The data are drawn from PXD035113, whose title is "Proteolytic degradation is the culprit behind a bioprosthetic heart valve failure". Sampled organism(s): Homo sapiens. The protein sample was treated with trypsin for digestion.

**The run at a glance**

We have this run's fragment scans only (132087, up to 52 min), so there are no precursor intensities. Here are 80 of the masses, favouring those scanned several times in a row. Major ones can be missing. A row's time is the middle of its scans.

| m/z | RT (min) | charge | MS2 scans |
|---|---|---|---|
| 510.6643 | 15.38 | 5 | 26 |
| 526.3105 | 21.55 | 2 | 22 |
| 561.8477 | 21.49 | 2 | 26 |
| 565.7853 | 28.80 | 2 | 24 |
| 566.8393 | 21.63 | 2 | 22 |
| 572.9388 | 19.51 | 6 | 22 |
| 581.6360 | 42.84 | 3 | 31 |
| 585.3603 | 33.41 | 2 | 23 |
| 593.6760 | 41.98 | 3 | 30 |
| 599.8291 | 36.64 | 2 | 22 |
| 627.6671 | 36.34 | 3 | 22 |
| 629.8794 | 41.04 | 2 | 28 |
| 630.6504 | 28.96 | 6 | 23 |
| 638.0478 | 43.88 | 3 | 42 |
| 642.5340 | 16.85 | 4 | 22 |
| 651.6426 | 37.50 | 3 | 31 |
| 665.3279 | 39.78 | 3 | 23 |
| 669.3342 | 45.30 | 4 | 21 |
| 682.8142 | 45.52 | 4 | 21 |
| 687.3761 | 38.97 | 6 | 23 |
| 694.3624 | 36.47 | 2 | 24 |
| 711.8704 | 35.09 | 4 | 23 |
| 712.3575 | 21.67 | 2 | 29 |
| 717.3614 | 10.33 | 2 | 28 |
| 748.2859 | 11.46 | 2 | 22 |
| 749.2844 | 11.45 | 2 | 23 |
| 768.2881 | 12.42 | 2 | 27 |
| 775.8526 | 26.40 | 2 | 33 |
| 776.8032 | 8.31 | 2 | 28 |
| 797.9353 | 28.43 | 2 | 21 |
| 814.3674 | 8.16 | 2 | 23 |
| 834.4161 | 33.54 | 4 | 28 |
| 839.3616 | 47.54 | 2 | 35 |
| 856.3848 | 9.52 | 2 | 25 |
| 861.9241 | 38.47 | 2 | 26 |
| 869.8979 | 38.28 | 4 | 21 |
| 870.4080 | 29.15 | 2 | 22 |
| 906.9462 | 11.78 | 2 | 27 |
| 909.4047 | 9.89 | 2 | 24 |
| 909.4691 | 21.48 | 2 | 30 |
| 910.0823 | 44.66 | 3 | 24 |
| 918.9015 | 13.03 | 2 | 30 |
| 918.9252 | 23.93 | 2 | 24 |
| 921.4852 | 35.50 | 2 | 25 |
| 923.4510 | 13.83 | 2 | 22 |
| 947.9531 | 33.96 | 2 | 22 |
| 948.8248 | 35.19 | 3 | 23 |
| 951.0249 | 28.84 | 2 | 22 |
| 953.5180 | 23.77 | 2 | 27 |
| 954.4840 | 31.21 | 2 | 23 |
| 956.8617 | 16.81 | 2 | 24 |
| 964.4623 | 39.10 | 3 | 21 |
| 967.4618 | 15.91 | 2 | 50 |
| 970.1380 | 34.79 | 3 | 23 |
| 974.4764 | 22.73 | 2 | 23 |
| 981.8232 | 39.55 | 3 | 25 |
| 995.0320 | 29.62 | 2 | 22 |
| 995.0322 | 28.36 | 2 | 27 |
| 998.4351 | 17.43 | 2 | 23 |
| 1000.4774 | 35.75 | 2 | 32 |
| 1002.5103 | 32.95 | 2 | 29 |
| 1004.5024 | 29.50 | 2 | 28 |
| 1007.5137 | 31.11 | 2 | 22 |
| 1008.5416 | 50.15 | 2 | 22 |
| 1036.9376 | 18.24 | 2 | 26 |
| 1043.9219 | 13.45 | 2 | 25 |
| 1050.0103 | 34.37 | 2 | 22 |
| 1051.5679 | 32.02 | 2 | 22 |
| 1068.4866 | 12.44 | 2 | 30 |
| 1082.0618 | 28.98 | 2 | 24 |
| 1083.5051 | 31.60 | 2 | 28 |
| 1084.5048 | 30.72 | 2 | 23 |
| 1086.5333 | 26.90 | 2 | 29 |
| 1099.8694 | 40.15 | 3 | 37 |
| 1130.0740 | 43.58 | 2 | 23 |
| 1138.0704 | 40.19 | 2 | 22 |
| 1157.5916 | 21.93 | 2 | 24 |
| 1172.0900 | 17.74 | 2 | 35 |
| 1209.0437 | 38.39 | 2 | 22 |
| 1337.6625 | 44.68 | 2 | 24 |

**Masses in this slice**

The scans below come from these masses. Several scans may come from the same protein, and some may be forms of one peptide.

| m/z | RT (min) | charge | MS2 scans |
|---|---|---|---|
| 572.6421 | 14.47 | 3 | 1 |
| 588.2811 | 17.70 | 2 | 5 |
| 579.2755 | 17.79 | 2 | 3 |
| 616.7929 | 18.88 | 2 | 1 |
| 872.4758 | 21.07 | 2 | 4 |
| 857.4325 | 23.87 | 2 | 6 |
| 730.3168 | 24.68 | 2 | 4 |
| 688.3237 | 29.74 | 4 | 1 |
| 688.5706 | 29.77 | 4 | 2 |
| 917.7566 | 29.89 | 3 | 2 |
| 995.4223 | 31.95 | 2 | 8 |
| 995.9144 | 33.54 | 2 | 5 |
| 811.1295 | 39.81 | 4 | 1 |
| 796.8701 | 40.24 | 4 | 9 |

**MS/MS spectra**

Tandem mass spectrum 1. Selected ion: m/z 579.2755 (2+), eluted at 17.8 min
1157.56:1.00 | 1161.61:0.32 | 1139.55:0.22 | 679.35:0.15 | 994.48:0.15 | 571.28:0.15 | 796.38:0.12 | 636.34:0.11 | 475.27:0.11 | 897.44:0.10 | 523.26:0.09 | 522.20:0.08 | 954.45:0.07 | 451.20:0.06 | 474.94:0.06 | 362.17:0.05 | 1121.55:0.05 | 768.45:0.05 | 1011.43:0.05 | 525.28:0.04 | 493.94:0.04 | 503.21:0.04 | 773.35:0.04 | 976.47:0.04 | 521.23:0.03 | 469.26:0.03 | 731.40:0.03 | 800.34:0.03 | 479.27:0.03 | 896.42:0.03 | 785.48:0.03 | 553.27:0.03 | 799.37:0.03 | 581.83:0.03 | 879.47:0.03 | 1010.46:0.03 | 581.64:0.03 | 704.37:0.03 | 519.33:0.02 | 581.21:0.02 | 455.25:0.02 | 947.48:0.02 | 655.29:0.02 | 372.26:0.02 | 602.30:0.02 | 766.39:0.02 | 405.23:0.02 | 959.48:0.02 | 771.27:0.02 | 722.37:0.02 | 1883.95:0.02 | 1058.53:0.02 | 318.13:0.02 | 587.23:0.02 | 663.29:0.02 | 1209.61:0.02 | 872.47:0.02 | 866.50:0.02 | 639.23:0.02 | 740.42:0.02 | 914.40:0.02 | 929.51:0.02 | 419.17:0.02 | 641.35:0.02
Leading candidate: FD[Dehydrated]AYC[Carbamidomethyl]FKPK 0.40
From: Versican core protein (VCAN, P13611), if the peptide is right
Fragment ions: 679.35 y5+; 1011.43 b8+; 1010.46 y8+; 519.33 y4+; 372.26 y3+

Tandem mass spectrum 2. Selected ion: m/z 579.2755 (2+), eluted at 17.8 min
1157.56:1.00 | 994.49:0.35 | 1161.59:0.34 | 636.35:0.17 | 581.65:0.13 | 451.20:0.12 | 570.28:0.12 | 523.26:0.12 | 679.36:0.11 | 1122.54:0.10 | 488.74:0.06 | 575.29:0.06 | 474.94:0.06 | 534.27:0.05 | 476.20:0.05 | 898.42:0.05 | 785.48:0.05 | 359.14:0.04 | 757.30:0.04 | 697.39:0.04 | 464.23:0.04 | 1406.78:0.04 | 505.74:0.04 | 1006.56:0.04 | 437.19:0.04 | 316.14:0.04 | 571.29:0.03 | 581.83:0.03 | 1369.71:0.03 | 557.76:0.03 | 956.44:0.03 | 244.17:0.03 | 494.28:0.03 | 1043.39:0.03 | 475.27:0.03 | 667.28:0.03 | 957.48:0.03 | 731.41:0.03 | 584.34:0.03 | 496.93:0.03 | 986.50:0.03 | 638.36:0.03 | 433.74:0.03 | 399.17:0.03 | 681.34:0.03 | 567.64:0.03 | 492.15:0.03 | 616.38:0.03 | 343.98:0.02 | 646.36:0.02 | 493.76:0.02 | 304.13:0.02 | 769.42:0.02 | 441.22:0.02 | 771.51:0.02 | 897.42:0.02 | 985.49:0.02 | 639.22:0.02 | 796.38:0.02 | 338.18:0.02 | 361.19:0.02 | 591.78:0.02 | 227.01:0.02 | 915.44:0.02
Leading candidate: FD[Dehydrated]AYC[Carbamidomethyl]FKPK 0.40
From: Versican core protein (VCAN, P13611), if the peptide is right
Fragment ions: 570.28 prec-H2O++; 679.36 y5+; 505.74 y8++; 316.14 b3+; 244.17 y2+; 639.22 b5+

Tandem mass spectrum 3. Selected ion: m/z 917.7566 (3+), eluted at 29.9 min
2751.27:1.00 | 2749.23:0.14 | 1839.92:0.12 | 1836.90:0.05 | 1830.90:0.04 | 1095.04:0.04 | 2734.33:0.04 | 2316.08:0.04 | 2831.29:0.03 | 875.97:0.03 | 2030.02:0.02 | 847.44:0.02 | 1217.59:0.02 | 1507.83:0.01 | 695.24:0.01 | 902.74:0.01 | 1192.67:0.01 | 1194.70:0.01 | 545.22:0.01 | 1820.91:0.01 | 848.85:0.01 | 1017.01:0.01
Leading candidate: N[Deamidated]GFDQC[Carbamidomethyl]DYGWLSDASVRHPVTVAR 0.55
From: Versican core protein (VCAN, P13611), if the peptide is right
Fragment ions: 2751.27 prec+; 1095.04 y19++; 875.97 y16++; 1507.83 y14+; 1192.67 y11+

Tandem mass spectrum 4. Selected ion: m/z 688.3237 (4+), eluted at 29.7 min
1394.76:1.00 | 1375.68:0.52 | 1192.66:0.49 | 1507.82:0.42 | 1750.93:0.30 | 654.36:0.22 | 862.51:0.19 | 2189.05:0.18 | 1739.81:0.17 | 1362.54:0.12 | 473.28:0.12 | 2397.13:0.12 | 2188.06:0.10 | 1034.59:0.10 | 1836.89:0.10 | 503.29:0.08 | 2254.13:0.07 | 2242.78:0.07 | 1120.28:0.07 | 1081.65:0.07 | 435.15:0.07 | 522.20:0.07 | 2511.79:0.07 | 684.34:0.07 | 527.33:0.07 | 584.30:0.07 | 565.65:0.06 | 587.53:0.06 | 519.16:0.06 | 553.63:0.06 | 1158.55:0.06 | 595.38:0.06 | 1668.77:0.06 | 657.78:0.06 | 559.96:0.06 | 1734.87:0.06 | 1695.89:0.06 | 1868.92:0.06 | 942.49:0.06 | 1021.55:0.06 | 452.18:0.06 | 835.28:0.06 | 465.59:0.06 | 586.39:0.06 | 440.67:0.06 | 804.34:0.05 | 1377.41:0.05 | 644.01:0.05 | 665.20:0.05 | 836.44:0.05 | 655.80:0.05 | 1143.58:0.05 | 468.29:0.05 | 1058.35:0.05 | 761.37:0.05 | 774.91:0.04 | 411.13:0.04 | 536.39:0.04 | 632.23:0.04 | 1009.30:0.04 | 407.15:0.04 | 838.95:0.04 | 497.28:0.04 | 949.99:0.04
Leading candidate: NGFDQC[Carbamidomethyl]DYGWLSDASVRHPVTVAR 0.90
From: Versican core protein (VCAN, P13611)
Fragment ions: 1394.76 y13+; 1507.82 y14+; 1750.93 y16+; 654.36 y12++; 2189.05 y19+; 503.29 y14+++; 522.20 internal DYGW; 527.33 y5-H2O+; 465.59 y13+++; 468.29 y8++; 838.95 y15-NH3++

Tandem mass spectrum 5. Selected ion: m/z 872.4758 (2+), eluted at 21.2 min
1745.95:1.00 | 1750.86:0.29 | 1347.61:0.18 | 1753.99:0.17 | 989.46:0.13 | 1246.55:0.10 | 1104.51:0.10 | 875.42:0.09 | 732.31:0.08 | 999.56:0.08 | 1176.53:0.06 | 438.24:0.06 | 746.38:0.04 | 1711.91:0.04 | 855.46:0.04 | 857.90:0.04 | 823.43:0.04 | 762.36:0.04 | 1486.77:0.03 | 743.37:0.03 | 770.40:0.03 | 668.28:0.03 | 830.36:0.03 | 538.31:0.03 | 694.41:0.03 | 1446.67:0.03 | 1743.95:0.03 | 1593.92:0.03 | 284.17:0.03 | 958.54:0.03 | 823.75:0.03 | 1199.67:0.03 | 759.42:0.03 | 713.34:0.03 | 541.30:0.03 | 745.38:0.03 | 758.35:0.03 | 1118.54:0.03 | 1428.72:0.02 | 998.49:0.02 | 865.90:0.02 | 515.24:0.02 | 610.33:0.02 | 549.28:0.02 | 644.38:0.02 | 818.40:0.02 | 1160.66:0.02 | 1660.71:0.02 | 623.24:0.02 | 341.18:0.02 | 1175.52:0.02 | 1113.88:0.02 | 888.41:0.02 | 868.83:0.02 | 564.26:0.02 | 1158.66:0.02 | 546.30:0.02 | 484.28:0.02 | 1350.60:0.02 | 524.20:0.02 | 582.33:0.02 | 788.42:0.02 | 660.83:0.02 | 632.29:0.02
Leading candidate: none found

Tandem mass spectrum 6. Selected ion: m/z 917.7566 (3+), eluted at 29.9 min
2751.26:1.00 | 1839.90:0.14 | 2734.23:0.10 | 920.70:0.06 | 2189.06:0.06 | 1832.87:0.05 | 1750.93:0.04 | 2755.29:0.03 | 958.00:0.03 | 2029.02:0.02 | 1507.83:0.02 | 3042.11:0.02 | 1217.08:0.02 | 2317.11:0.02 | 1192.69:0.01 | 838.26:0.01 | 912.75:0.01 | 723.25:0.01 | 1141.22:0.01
Against scan 4, this peptide measures about 0.98 Da heavier. The peaks in common include scan 4's y14+, y16+ and y19+.
Leading candidate: N[Deamidated]GFDQC[Carbamidomethyl]DYGWLSDASVRHPVTVAR 0.80; NGFDQ[Deamidated]C[Carbamidomethyl]DYGWLSDASVRHPVTVAR 0.10
From: Versican core protein (VCAN, P13611)
Fragment ions under the best match: 2751.26 prec+; 2189.06 y19+; 1750.93 y16+; 2029.02 y18+; 1507.83 y14+; 2317.11 y20+; 1192.69 y11+; 838.26 b7+

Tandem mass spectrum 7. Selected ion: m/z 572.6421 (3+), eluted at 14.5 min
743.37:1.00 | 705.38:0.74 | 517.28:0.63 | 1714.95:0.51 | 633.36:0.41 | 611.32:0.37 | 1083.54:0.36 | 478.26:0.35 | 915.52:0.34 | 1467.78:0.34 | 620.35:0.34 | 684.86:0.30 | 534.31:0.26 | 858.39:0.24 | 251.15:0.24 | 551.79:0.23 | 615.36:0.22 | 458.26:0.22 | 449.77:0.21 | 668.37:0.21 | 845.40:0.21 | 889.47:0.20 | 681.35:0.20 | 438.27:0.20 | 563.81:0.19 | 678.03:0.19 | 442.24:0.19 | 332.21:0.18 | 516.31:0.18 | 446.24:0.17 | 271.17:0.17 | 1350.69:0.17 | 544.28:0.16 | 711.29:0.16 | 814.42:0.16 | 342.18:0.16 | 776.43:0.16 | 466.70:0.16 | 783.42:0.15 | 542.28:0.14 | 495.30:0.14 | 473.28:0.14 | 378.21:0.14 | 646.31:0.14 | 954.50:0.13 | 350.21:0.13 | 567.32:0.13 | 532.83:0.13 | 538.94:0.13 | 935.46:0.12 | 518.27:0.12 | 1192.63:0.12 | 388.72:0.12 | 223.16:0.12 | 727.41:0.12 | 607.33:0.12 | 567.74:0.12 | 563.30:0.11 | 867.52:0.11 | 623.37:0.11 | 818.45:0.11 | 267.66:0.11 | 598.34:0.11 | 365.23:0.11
Leading candidate: HLVTT[Dehydrated]VPKDPEAAEAR 0.45; HLVT[Dehydrated]TVPKDPEAAEAR 0.40
From: Versican core protein (VCAN, P13611)
Fragment ions under the best match: 743.37 y7+; 517.28 y5+; 633.36 b6+; 1083.54 y10+; 534.31 b5+; 858.39 y8+; 251.15 b2+; 615.36 b6-H2O+; 332.21 b3-H2O+; 446.24 y4+; 542.28 y10++; 646.31 y6+; 350.21 b3+; 223.16 a2+; 267.66 b5++

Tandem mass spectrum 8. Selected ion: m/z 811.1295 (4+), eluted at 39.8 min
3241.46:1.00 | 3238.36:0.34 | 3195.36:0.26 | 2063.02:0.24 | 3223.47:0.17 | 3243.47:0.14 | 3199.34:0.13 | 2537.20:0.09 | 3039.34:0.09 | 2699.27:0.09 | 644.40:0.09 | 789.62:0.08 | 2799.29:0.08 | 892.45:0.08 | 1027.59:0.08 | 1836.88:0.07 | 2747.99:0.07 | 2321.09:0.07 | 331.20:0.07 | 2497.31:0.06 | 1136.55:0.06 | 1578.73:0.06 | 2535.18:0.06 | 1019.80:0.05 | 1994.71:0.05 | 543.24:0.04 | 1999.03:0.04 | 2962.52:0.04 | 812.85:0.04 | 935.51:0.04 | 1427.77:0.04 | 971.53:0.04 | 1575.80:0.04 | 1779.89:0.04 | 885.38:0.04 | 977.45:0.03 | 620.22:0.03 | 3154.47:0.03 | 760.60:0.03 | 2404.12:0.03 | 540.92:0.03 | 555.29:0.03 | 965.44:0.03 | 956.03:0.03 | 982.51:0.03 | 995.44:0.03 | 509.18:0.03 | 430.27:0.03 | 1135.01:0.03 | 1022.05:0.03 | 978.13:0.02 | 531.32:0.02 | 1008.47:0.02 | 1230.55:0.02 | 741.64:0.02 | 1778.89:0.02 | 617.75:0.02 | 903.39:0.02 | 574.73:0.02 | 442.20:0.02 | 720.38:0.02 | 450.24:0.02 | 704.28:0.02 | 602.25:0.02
Leading candidate: SPQETYDVYC[Carbamidomethyl]YVDH[Carbamidomethyl]LDGDVFHLTVPSK 0.20; SPQETYDVYC[Carbamidomethyl]YVD[Carbamidomethyl]HLDGDVFHLTVPSK 0.10; SPQETYD[Carbamidomethyl]VYC[Carbamidomethyl]YVDHLDGDVFHLTVPSK 0.05
From: Versican core protein (VCAN, P13611), if the peptide is right
Fragment ions under the best match: 3039.34 y25-H2O+; 2699.27 y22+; 644.40 y6+; 1027.59 y9+; 331.20 y3+; 1019.80 y25+++; 543.24 b5+; 1999.03 y17+; 1427.77 y13+; 3154.47 y26+; 2404.12 y20-NH3+; 430.27 y4+; 531.32 y5+; 903.39 b8-NH3+; 442.20 b4+

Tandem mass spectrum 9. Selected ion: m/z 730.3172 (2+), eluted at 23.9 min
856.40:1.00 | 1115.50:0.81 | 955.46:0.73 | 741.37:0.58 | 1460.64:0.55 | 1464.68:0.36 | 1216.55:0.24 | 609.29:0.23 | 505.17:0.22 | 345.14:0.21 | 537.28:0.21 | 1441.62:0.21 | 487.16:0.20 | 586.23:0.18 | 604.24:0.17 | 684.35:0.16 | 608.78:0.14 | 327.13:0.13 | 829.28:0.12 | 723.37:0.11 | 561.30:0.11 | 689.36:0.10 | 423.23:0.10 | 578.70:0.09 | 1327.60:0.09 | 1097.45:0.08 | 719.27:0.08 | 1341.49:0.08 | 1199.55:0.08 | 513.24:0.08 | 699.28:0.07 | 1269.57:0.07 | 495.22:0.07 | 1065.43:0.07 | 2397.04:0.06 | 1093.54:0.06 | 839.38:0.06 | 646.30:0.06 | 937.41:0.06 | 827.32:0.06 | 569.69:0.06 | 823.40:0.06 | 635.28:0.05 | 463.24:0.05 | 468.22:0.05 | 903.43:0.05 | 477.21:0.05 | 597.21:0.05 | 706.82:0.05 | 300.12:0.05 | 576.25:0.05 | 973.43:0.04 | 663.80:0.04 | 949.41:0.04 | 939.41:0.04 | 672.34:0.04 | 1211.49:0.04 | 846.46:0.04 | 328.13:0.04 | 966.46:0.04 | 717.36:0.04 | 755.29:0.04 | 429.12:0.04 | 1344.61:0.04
Leading candidate: N[Deamidated]GATC[Carbamidomethyl]VDGFNTFR 0.99
From: Versican core protein (VCAN, P13611)
Fragment ions: 856.40 y7+; 1115.50 y9+; 955.46 y8+; 741.37 y6+; 1216.55 y10+; 505.17 b5+; 345.14 b4+; 537.28 y4+; 487.16 b5-H2O+; 586.23 b6-H2O+; 604.24 b6+; 684.35 y5+; 608.78 y10++; 327.13 b4-H2O+; 423.23 y3+; 1327.60 y12-NH3+; 719.27 b7+; 1269.57 y11-H2O+; 839.38 y7-NH3+; 635.28 y11-H2O++; 663.80 y12-H2O++; 1344.61 y12+

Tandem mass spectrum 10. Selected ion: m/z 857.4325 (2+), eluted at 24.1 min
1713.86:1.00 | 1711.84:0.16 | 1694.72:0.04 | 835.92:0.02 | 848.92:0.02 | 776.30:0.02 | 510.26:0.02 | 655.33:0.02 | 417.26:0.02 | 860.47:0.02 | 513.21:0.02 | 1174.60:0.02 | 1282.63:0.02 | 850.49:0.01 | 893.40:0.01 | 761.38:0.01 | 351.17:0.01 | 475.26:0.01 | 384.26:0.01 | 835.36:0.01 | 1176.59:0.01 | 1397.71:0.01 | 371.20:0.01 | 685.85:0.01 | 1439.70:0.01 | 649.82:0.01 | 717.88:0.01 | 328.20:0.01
Leading candidate: AATSRYTLNFEAAQK[Carbamyl] 0.20; [Carbamyl]-AATSRYTLNFEAAQK 0.15
From: Versican core protein (VCAN, P13611), if the peptide is right
Fragment ions under the best match: 1713.86 prec+; 848.92 prec-NH3++; 371.20 y3-H2O+

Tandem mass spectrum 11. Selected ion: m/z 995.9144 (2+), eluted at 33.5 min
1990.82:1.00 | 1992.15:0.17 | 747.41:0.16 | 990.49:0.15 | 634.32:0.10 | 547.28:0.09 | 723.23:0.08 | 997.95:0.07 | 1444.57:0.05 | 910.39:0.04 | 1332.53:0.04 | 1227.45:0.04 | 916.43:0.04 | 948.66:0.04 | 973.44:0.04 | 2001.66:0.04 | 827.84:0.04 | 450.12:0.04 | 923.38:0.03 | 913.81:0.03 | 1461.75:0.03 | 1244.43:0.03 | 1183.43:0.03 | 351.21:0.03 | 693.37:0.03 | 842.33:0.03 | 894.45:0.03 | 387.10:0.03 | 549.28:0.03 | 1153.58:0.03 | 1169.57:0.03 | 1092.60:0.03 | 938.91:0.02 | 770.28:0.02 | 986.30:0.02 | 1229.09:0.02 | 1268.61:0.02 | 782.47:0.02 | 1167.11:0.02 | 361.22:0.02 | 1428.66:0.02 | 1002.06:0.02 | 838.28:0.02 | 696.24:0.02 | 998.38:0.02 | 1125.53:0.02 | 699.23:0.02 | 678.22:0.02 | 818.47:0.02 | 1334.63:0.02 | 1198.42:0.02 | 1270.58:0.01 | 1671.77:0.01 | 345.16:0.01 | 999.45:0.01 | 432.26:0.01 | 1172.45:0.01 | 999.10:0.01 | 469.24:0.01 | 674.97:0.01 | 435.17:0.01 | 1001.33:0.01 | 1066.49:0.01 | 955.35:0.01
Leading candidate: N[Deamidated]GFDQC[Carbamidomethyl]DYGWLSDASVR 0.85; NGFDQ[Deamidated]C[Carbamidomethyl]DYGWLSDASVR 0.15
From: Versican core protein (VCAN, P13611)
Fragment ions under the best match: 1990.82 prec+; 747.41 y7+; 990.49 y9+; 634.32 y6+; 547.28 y5+; 723.23 b6+; 1444.57 b12+; 916.43 y8-NH3+; 827.84 y14-NH3++; 1244.43 b10+; 1153.58 y10+; 1268.61 y11+; 361.22 y3+; 838.28 b7+; 432.26 y4+; 1001.33 b8+

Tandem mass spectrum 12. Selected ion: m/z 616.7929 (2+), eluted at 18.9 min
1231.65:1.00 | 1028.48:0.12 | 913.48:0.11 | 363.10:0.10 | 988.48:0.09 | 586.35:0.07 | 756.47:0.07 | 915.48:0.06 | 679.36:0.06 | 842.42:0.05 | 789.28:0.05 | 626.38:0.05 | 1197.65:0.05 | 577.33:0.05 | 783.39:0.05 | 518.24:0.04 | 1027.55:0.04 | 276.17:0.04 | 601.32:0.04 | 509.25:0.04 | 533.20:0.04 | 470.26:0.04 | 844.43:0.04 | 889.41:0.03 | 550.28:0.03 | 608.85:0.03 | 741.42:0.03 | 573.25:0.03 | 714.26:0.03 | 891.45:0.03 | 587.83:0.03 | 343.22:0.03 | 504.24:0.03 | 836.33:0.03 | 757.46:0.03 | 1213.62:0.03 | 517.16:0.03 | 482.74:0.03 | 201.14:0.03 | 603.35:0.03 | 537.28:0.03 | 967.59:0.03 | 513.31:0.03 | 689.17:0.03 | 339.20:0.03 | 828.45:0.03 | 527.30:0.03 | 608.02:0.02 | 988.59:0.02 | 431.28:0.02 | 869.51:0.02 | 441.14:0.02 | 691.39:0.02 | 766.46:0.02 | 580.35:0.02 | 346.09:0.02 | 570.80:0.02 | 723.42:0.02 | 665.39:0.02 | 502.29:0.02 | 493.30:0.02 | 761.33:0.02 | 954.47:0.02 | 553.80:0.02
Leading candidate: [Carbamidomethyl]-FDAYC[Carbamidomethyl]FKPK 0.40
From: Versican core protein (VCAN, P13611), if the peptide is right
Fragment ions: 1028.48 y8+; 913.48 y7+; 679.36 y5+; 842.42 y6+; 714.26 b5+

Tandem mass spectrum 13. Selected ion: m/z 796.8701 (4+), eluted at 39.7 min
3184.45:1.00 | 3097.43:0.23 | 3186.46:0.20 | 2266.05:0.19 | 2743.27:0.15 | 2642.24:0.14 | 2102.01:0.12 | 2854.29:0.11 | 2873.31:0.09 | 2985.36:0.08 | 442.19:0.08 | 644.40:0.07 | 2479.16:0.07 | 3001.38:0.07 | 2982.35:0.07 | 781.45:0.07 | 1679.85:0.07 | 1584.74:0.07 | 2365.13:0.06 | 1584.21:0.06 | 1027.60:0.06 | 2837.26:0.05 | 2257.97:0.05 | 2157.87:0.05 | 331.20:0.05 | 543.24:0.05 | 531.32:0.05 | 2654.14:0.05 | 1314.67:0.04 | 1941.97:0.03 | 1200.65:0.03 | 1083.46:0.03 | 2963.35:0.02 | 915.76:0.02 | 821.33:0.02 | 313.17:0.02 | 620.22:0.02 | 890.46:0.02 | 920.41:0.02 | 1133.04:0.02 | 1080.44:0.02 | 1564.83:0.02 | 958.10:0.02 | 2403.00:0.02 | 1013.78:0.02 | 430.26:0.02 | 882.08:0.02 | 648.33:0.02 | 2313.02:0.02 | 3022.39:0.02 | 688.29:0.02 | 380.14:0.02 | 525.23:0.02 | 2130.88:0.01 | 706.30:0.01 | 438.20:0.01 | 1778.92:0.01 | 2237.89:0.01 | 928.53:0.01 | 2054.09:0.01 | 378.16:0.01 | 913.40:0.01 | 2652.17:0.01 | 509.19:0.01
Leading candidate: SPQETYDVYC[Carbamidomethyl]YVDHLDGDVFHLTVPSK 0.99
From: Versican core protein (VCAN, P13611)
Fragment ions: 3184.45 prec+; 3097.43 y26+; 2743.27 y23+; 2642.24 y22+; 2102.01 y18+; 2854.29 b24+; 442.19 b4+; 644.40 y6+; 2479.16 y21+; 2982.35 y25-H2O+; 781.45 y7+; 1679.85 y15+; 1027.60 y9+; 2837.26 b24-NH3+; 2157.87 b18+; 331.20 y3+; 543.24 b5+; 531.32 y5+; 2654.14 b22+; 1314.67 y12+; 1941.97 y17+; 1083.46 b9+; 821.33 b7+; 920.41 b8+; 1133.04 y19++; 1564.83 y14+; 958.10 y24+++; 430.26 y4+; 688.29 b6-H2O+; 380.14 internal TYD; 525.23 b5-H2O+; 706.30 b6+; 1778.92 y16+; 928.53 y8+; 378.16 internal YDV; 509.19 internal ETYD

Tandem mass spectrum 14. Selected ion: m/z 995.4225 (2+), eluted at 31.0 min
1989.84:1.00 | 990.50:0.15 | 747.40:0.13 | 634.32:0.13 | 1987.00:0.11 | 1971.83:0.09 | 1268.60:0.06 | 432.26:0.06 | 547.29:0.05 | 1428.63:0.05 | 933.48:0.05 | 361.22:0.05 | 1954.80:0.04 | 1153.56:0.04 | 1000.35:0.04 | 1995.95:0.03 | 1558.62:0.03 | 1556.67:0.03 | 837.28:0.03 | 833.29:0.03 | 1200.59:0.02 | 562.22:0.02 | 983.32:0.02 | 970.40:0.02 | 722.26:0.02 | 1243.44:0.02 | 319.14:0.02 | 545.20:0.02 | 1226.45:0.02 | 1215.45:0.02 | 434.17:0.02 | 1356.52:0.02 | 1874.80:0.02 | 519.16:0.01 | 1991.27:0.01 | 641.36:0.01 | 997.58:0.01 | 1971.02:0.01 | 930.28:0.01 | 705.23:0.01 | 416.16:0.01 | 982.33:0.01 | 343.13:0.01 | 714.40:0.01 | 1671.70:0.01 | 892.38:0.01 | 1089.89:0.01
Against scan 11, the neutral mass is about 0.98 Da lighter. The peaks in common include scan 11's y3+, y4+, y5+, y6+, y7+, y9+, y10+ and y11+. Moved by the same mass: scan 11's b6+ to 722.26, b7+ to 837.28, b8+ to 1000.35, b10+ to 1243.44.
Leading candidate: NGFDQC[Carbamidomethyl]DYGWLSDASVR 0.99
From: Versican core protein (VCAN, P13611)
Fragment ions: 1989.84 prec+; 990.50 y9+; 747.40 y7+; 634.32 y6+; 1268.60 y11+; 432.26 y4+; 547.29 y5+; 1428.63 y12+; 933.48 y8+; 361.22 y3+; 1153.56 y10+; 1000.35 b8+; 1556.67 y13+; 837.28 b7+; 562.22 b5+; 983.32 b8-NH3+; 722.26 b6+; 1243.44 b10+; 319.14 b3+; 545.20 b5-NH3+; 1215.45 a10+; 434.17 b4+; 1356.52 b11+; 705.23 b6-NH3+; 416.16 b4-H2O+; 982.33 b8-H2O+; 1671.70 y14+

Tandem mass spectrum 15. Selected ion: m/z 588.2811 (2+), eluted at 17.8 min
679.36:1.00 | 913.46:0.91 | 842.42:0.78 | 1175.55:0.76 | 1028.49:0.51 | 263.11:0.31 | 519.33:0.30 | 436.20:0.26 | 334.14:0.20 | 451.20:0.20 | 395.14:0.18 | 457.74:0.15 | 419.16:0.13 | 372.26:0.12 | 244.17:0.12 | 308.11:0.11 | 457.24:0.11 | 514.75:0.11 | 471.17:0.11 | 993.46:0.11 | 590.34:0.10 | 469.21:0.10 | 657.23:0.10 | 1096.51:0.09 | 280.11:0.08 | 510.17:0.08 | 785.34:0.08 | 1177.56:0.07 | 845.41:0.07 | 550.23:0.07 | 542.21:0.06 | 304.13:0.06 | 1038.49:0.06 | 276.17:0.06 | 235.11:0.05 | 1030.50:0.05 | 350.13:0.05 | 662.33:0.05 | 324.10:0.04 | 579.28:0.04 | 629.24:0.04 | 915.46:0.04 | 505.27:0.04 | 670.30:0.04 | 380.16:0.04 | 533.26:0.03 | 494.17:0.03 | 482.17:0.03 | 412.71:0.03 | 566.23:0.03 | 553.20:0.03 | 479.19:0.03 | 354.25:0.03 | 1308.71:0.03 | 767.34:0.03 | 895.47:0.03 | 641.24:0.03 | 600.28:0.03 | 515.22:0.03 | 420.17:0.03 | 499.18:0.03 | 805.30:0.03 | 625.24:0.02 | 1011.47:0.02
Leading candidate: FDAYC[Carbamidomethyl]FKPK 0.99
From: Versican core protein (VCAN, P13611)
Fragment ions: 679.36 y5+; 913.46 y7+; 842.42 y6+; 1175.55 prec+; 1028.49 y8+; 263.11 b2+; 519.33 y4+; 436.20 internal C[Carbamidomethyl]FK; 334.14 b3+; 395.14 internal AYC[Carbamidomethyl]; 372.26 y3+; 244.17 y2+; 308.11 internal C[Carbamidomethyl]F; 457.24 y7++; 514.75 y8++; 471.17 internal YC[Carbamidomethyl]F; 657.23 b5+; 280.11 internal C[Carbamidomethyl]F-CO; 510.17 internal DAYC[Carbamidomethyl]; 542.21 internal AYC[Carbamidomethyl]F; 276.17 internal FK; 235.11 a2+; 350.13 internal DAY; 662.33 y5-NH3+; 579.28 prec-H2O++; 629.24 a5+; 479.19 b4-H2O+; 354.25 y3-H2O+; 1011.47 y8-NH3+

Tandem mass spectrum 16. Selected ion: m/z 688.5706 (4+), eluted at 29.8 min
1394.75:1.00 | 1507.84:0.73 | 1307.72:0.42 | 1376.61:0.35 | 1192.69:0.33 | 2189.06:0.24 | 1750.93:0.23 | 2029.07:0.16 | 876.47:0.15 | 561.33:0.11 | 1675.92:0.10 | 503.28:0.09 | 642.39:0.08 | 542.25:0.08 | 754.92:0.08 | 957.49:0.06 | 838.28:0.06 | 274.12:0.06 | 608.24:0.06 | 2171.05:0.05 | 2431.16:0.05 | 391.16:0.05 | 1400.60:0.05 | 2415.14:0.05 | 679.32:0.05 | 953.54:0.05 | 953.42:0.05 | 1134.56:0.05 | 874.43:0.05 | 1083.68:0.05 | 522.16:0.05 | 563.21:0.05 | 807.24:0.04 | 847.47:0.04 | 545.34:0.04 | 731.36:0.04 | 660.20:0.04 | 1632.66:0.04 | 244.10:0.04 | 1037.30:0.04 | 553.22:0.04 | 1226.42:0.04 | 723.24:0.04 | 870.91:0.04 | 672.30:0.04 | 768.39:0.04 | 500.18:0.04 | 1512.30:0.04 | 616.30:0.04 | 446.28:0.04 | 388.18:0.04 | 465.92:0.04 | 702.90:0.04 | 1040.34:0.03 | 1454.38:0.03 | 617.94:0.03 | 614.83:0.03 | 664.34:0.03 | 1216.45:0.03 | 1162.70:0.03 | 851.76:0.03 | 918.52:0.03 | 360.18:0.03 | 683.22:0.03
Relative to scan 4, this peptide measures about 0.99 Da heavier. Recurring here: that scan's y13+, y14+, y14+++, y16+ and y19+.
Leading candidate: N[Deamidated]GFDQC[Carbamidomethyl]DYGWLSDASVRHPVTVAR 0.98
From: Versican core protein (VCAN, P13611)
Fragment ions: 1394.75 y13+; 1507.84 y14+; 1307.72 y12+; 1192.69 y11+; 2189.06 y19+; 1750.93 y16+; 561.33 y10++; 1675.92 y15-H2O+; 503.28 y14+++; 642.39 y6+; 957.49 y17++; 838.28 b7+; 2171.05 y19-H2O+; 391.16 internal FDQ; 2415.14 y21-NH3+; 563.21 b5+; 847.47 y15++; 545.34 y5+; 1226.42 b10-H2O+; 723.24 b6+; 446.28 y4+; 1040.34 b9-H2O+; 918.52 y8-NH3+

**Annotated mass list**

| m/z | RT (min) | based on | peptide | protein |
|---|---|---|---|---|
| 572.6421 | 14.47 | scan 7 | HLVTT[Dehydrated]VPKDPEAAEAR (site uncertain) | VCAN |
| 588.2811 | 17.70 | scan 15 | FDAYC[Carbamidomethyl]FKPK | VCAN |
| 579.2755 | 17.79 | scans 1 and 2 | FD[Dehydrated]AYC[Carbamidomethyl]FKPK (only a guess) | VCAN, if the peptide is right |
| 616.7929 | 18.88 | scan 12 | [Carbamidomethyl]-FDAYC[Carbamidomethyl]FKPK (only a guess) | VCAN, if the peptide is right |
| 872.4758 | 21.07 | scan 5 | no label | - |
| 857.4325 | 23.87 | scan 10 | AATSRYTLNFEAAQK[Carbamyl] (only a guess) | VCAN, if the peptide is right |
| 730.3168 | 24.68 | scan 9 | N[Deamidated]GATC[Carbamidomethyl]VDGFNTFR | VCAN |
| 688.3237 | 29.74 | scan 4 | NGFDQC[Carbamidomethyl]DYGWLSDASVRHPVTVAR | VCAN |
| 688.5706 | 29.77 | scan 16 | N[Deamidated]GFDQC[Carbamidomethyl]DYGWLSDASVRHPVTVAR | VCAN |
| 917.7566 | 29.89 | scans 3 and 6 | N[Deamidated]GFDQC[Carbamidomethyl]DYGWLSDASVRHPVTVAR (site uncertain) | VCAN |
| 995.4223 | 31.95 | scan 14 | NGFDQC[Carbamidomethyl]DYGWLSDASVR | VCAN |
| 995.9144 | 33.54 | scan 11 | N[Deamidated]GFDQC[Carbamidomethyl]DYGWLSDASVR (site uncertain) | VCAN |
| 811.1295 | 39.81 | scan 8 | SPQETYDVYC[Carbamidomethyl]YVDH[Carbamidomethyl]LDGDVFHLTVPSK (only a guess) | VCAN, if the peptide is right |
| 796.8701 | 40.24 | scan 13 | SPQETYDVYC[Carbamidomethyl]YVDHLDGDVFHLTVPSK | VCAN |

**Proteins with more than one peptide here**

- Scans 4, 6, 7, 9, 11, 13, 14, 15 and 16: 6 peptides of Versican core protein (VCAN, P13611). These scans cover residues 234-260, 289-312, 341-349, 1415-1430 and 3138-3150 of its 3396 residues. Scans 1, 2, 3, 8, 10 and 12 may belong here too.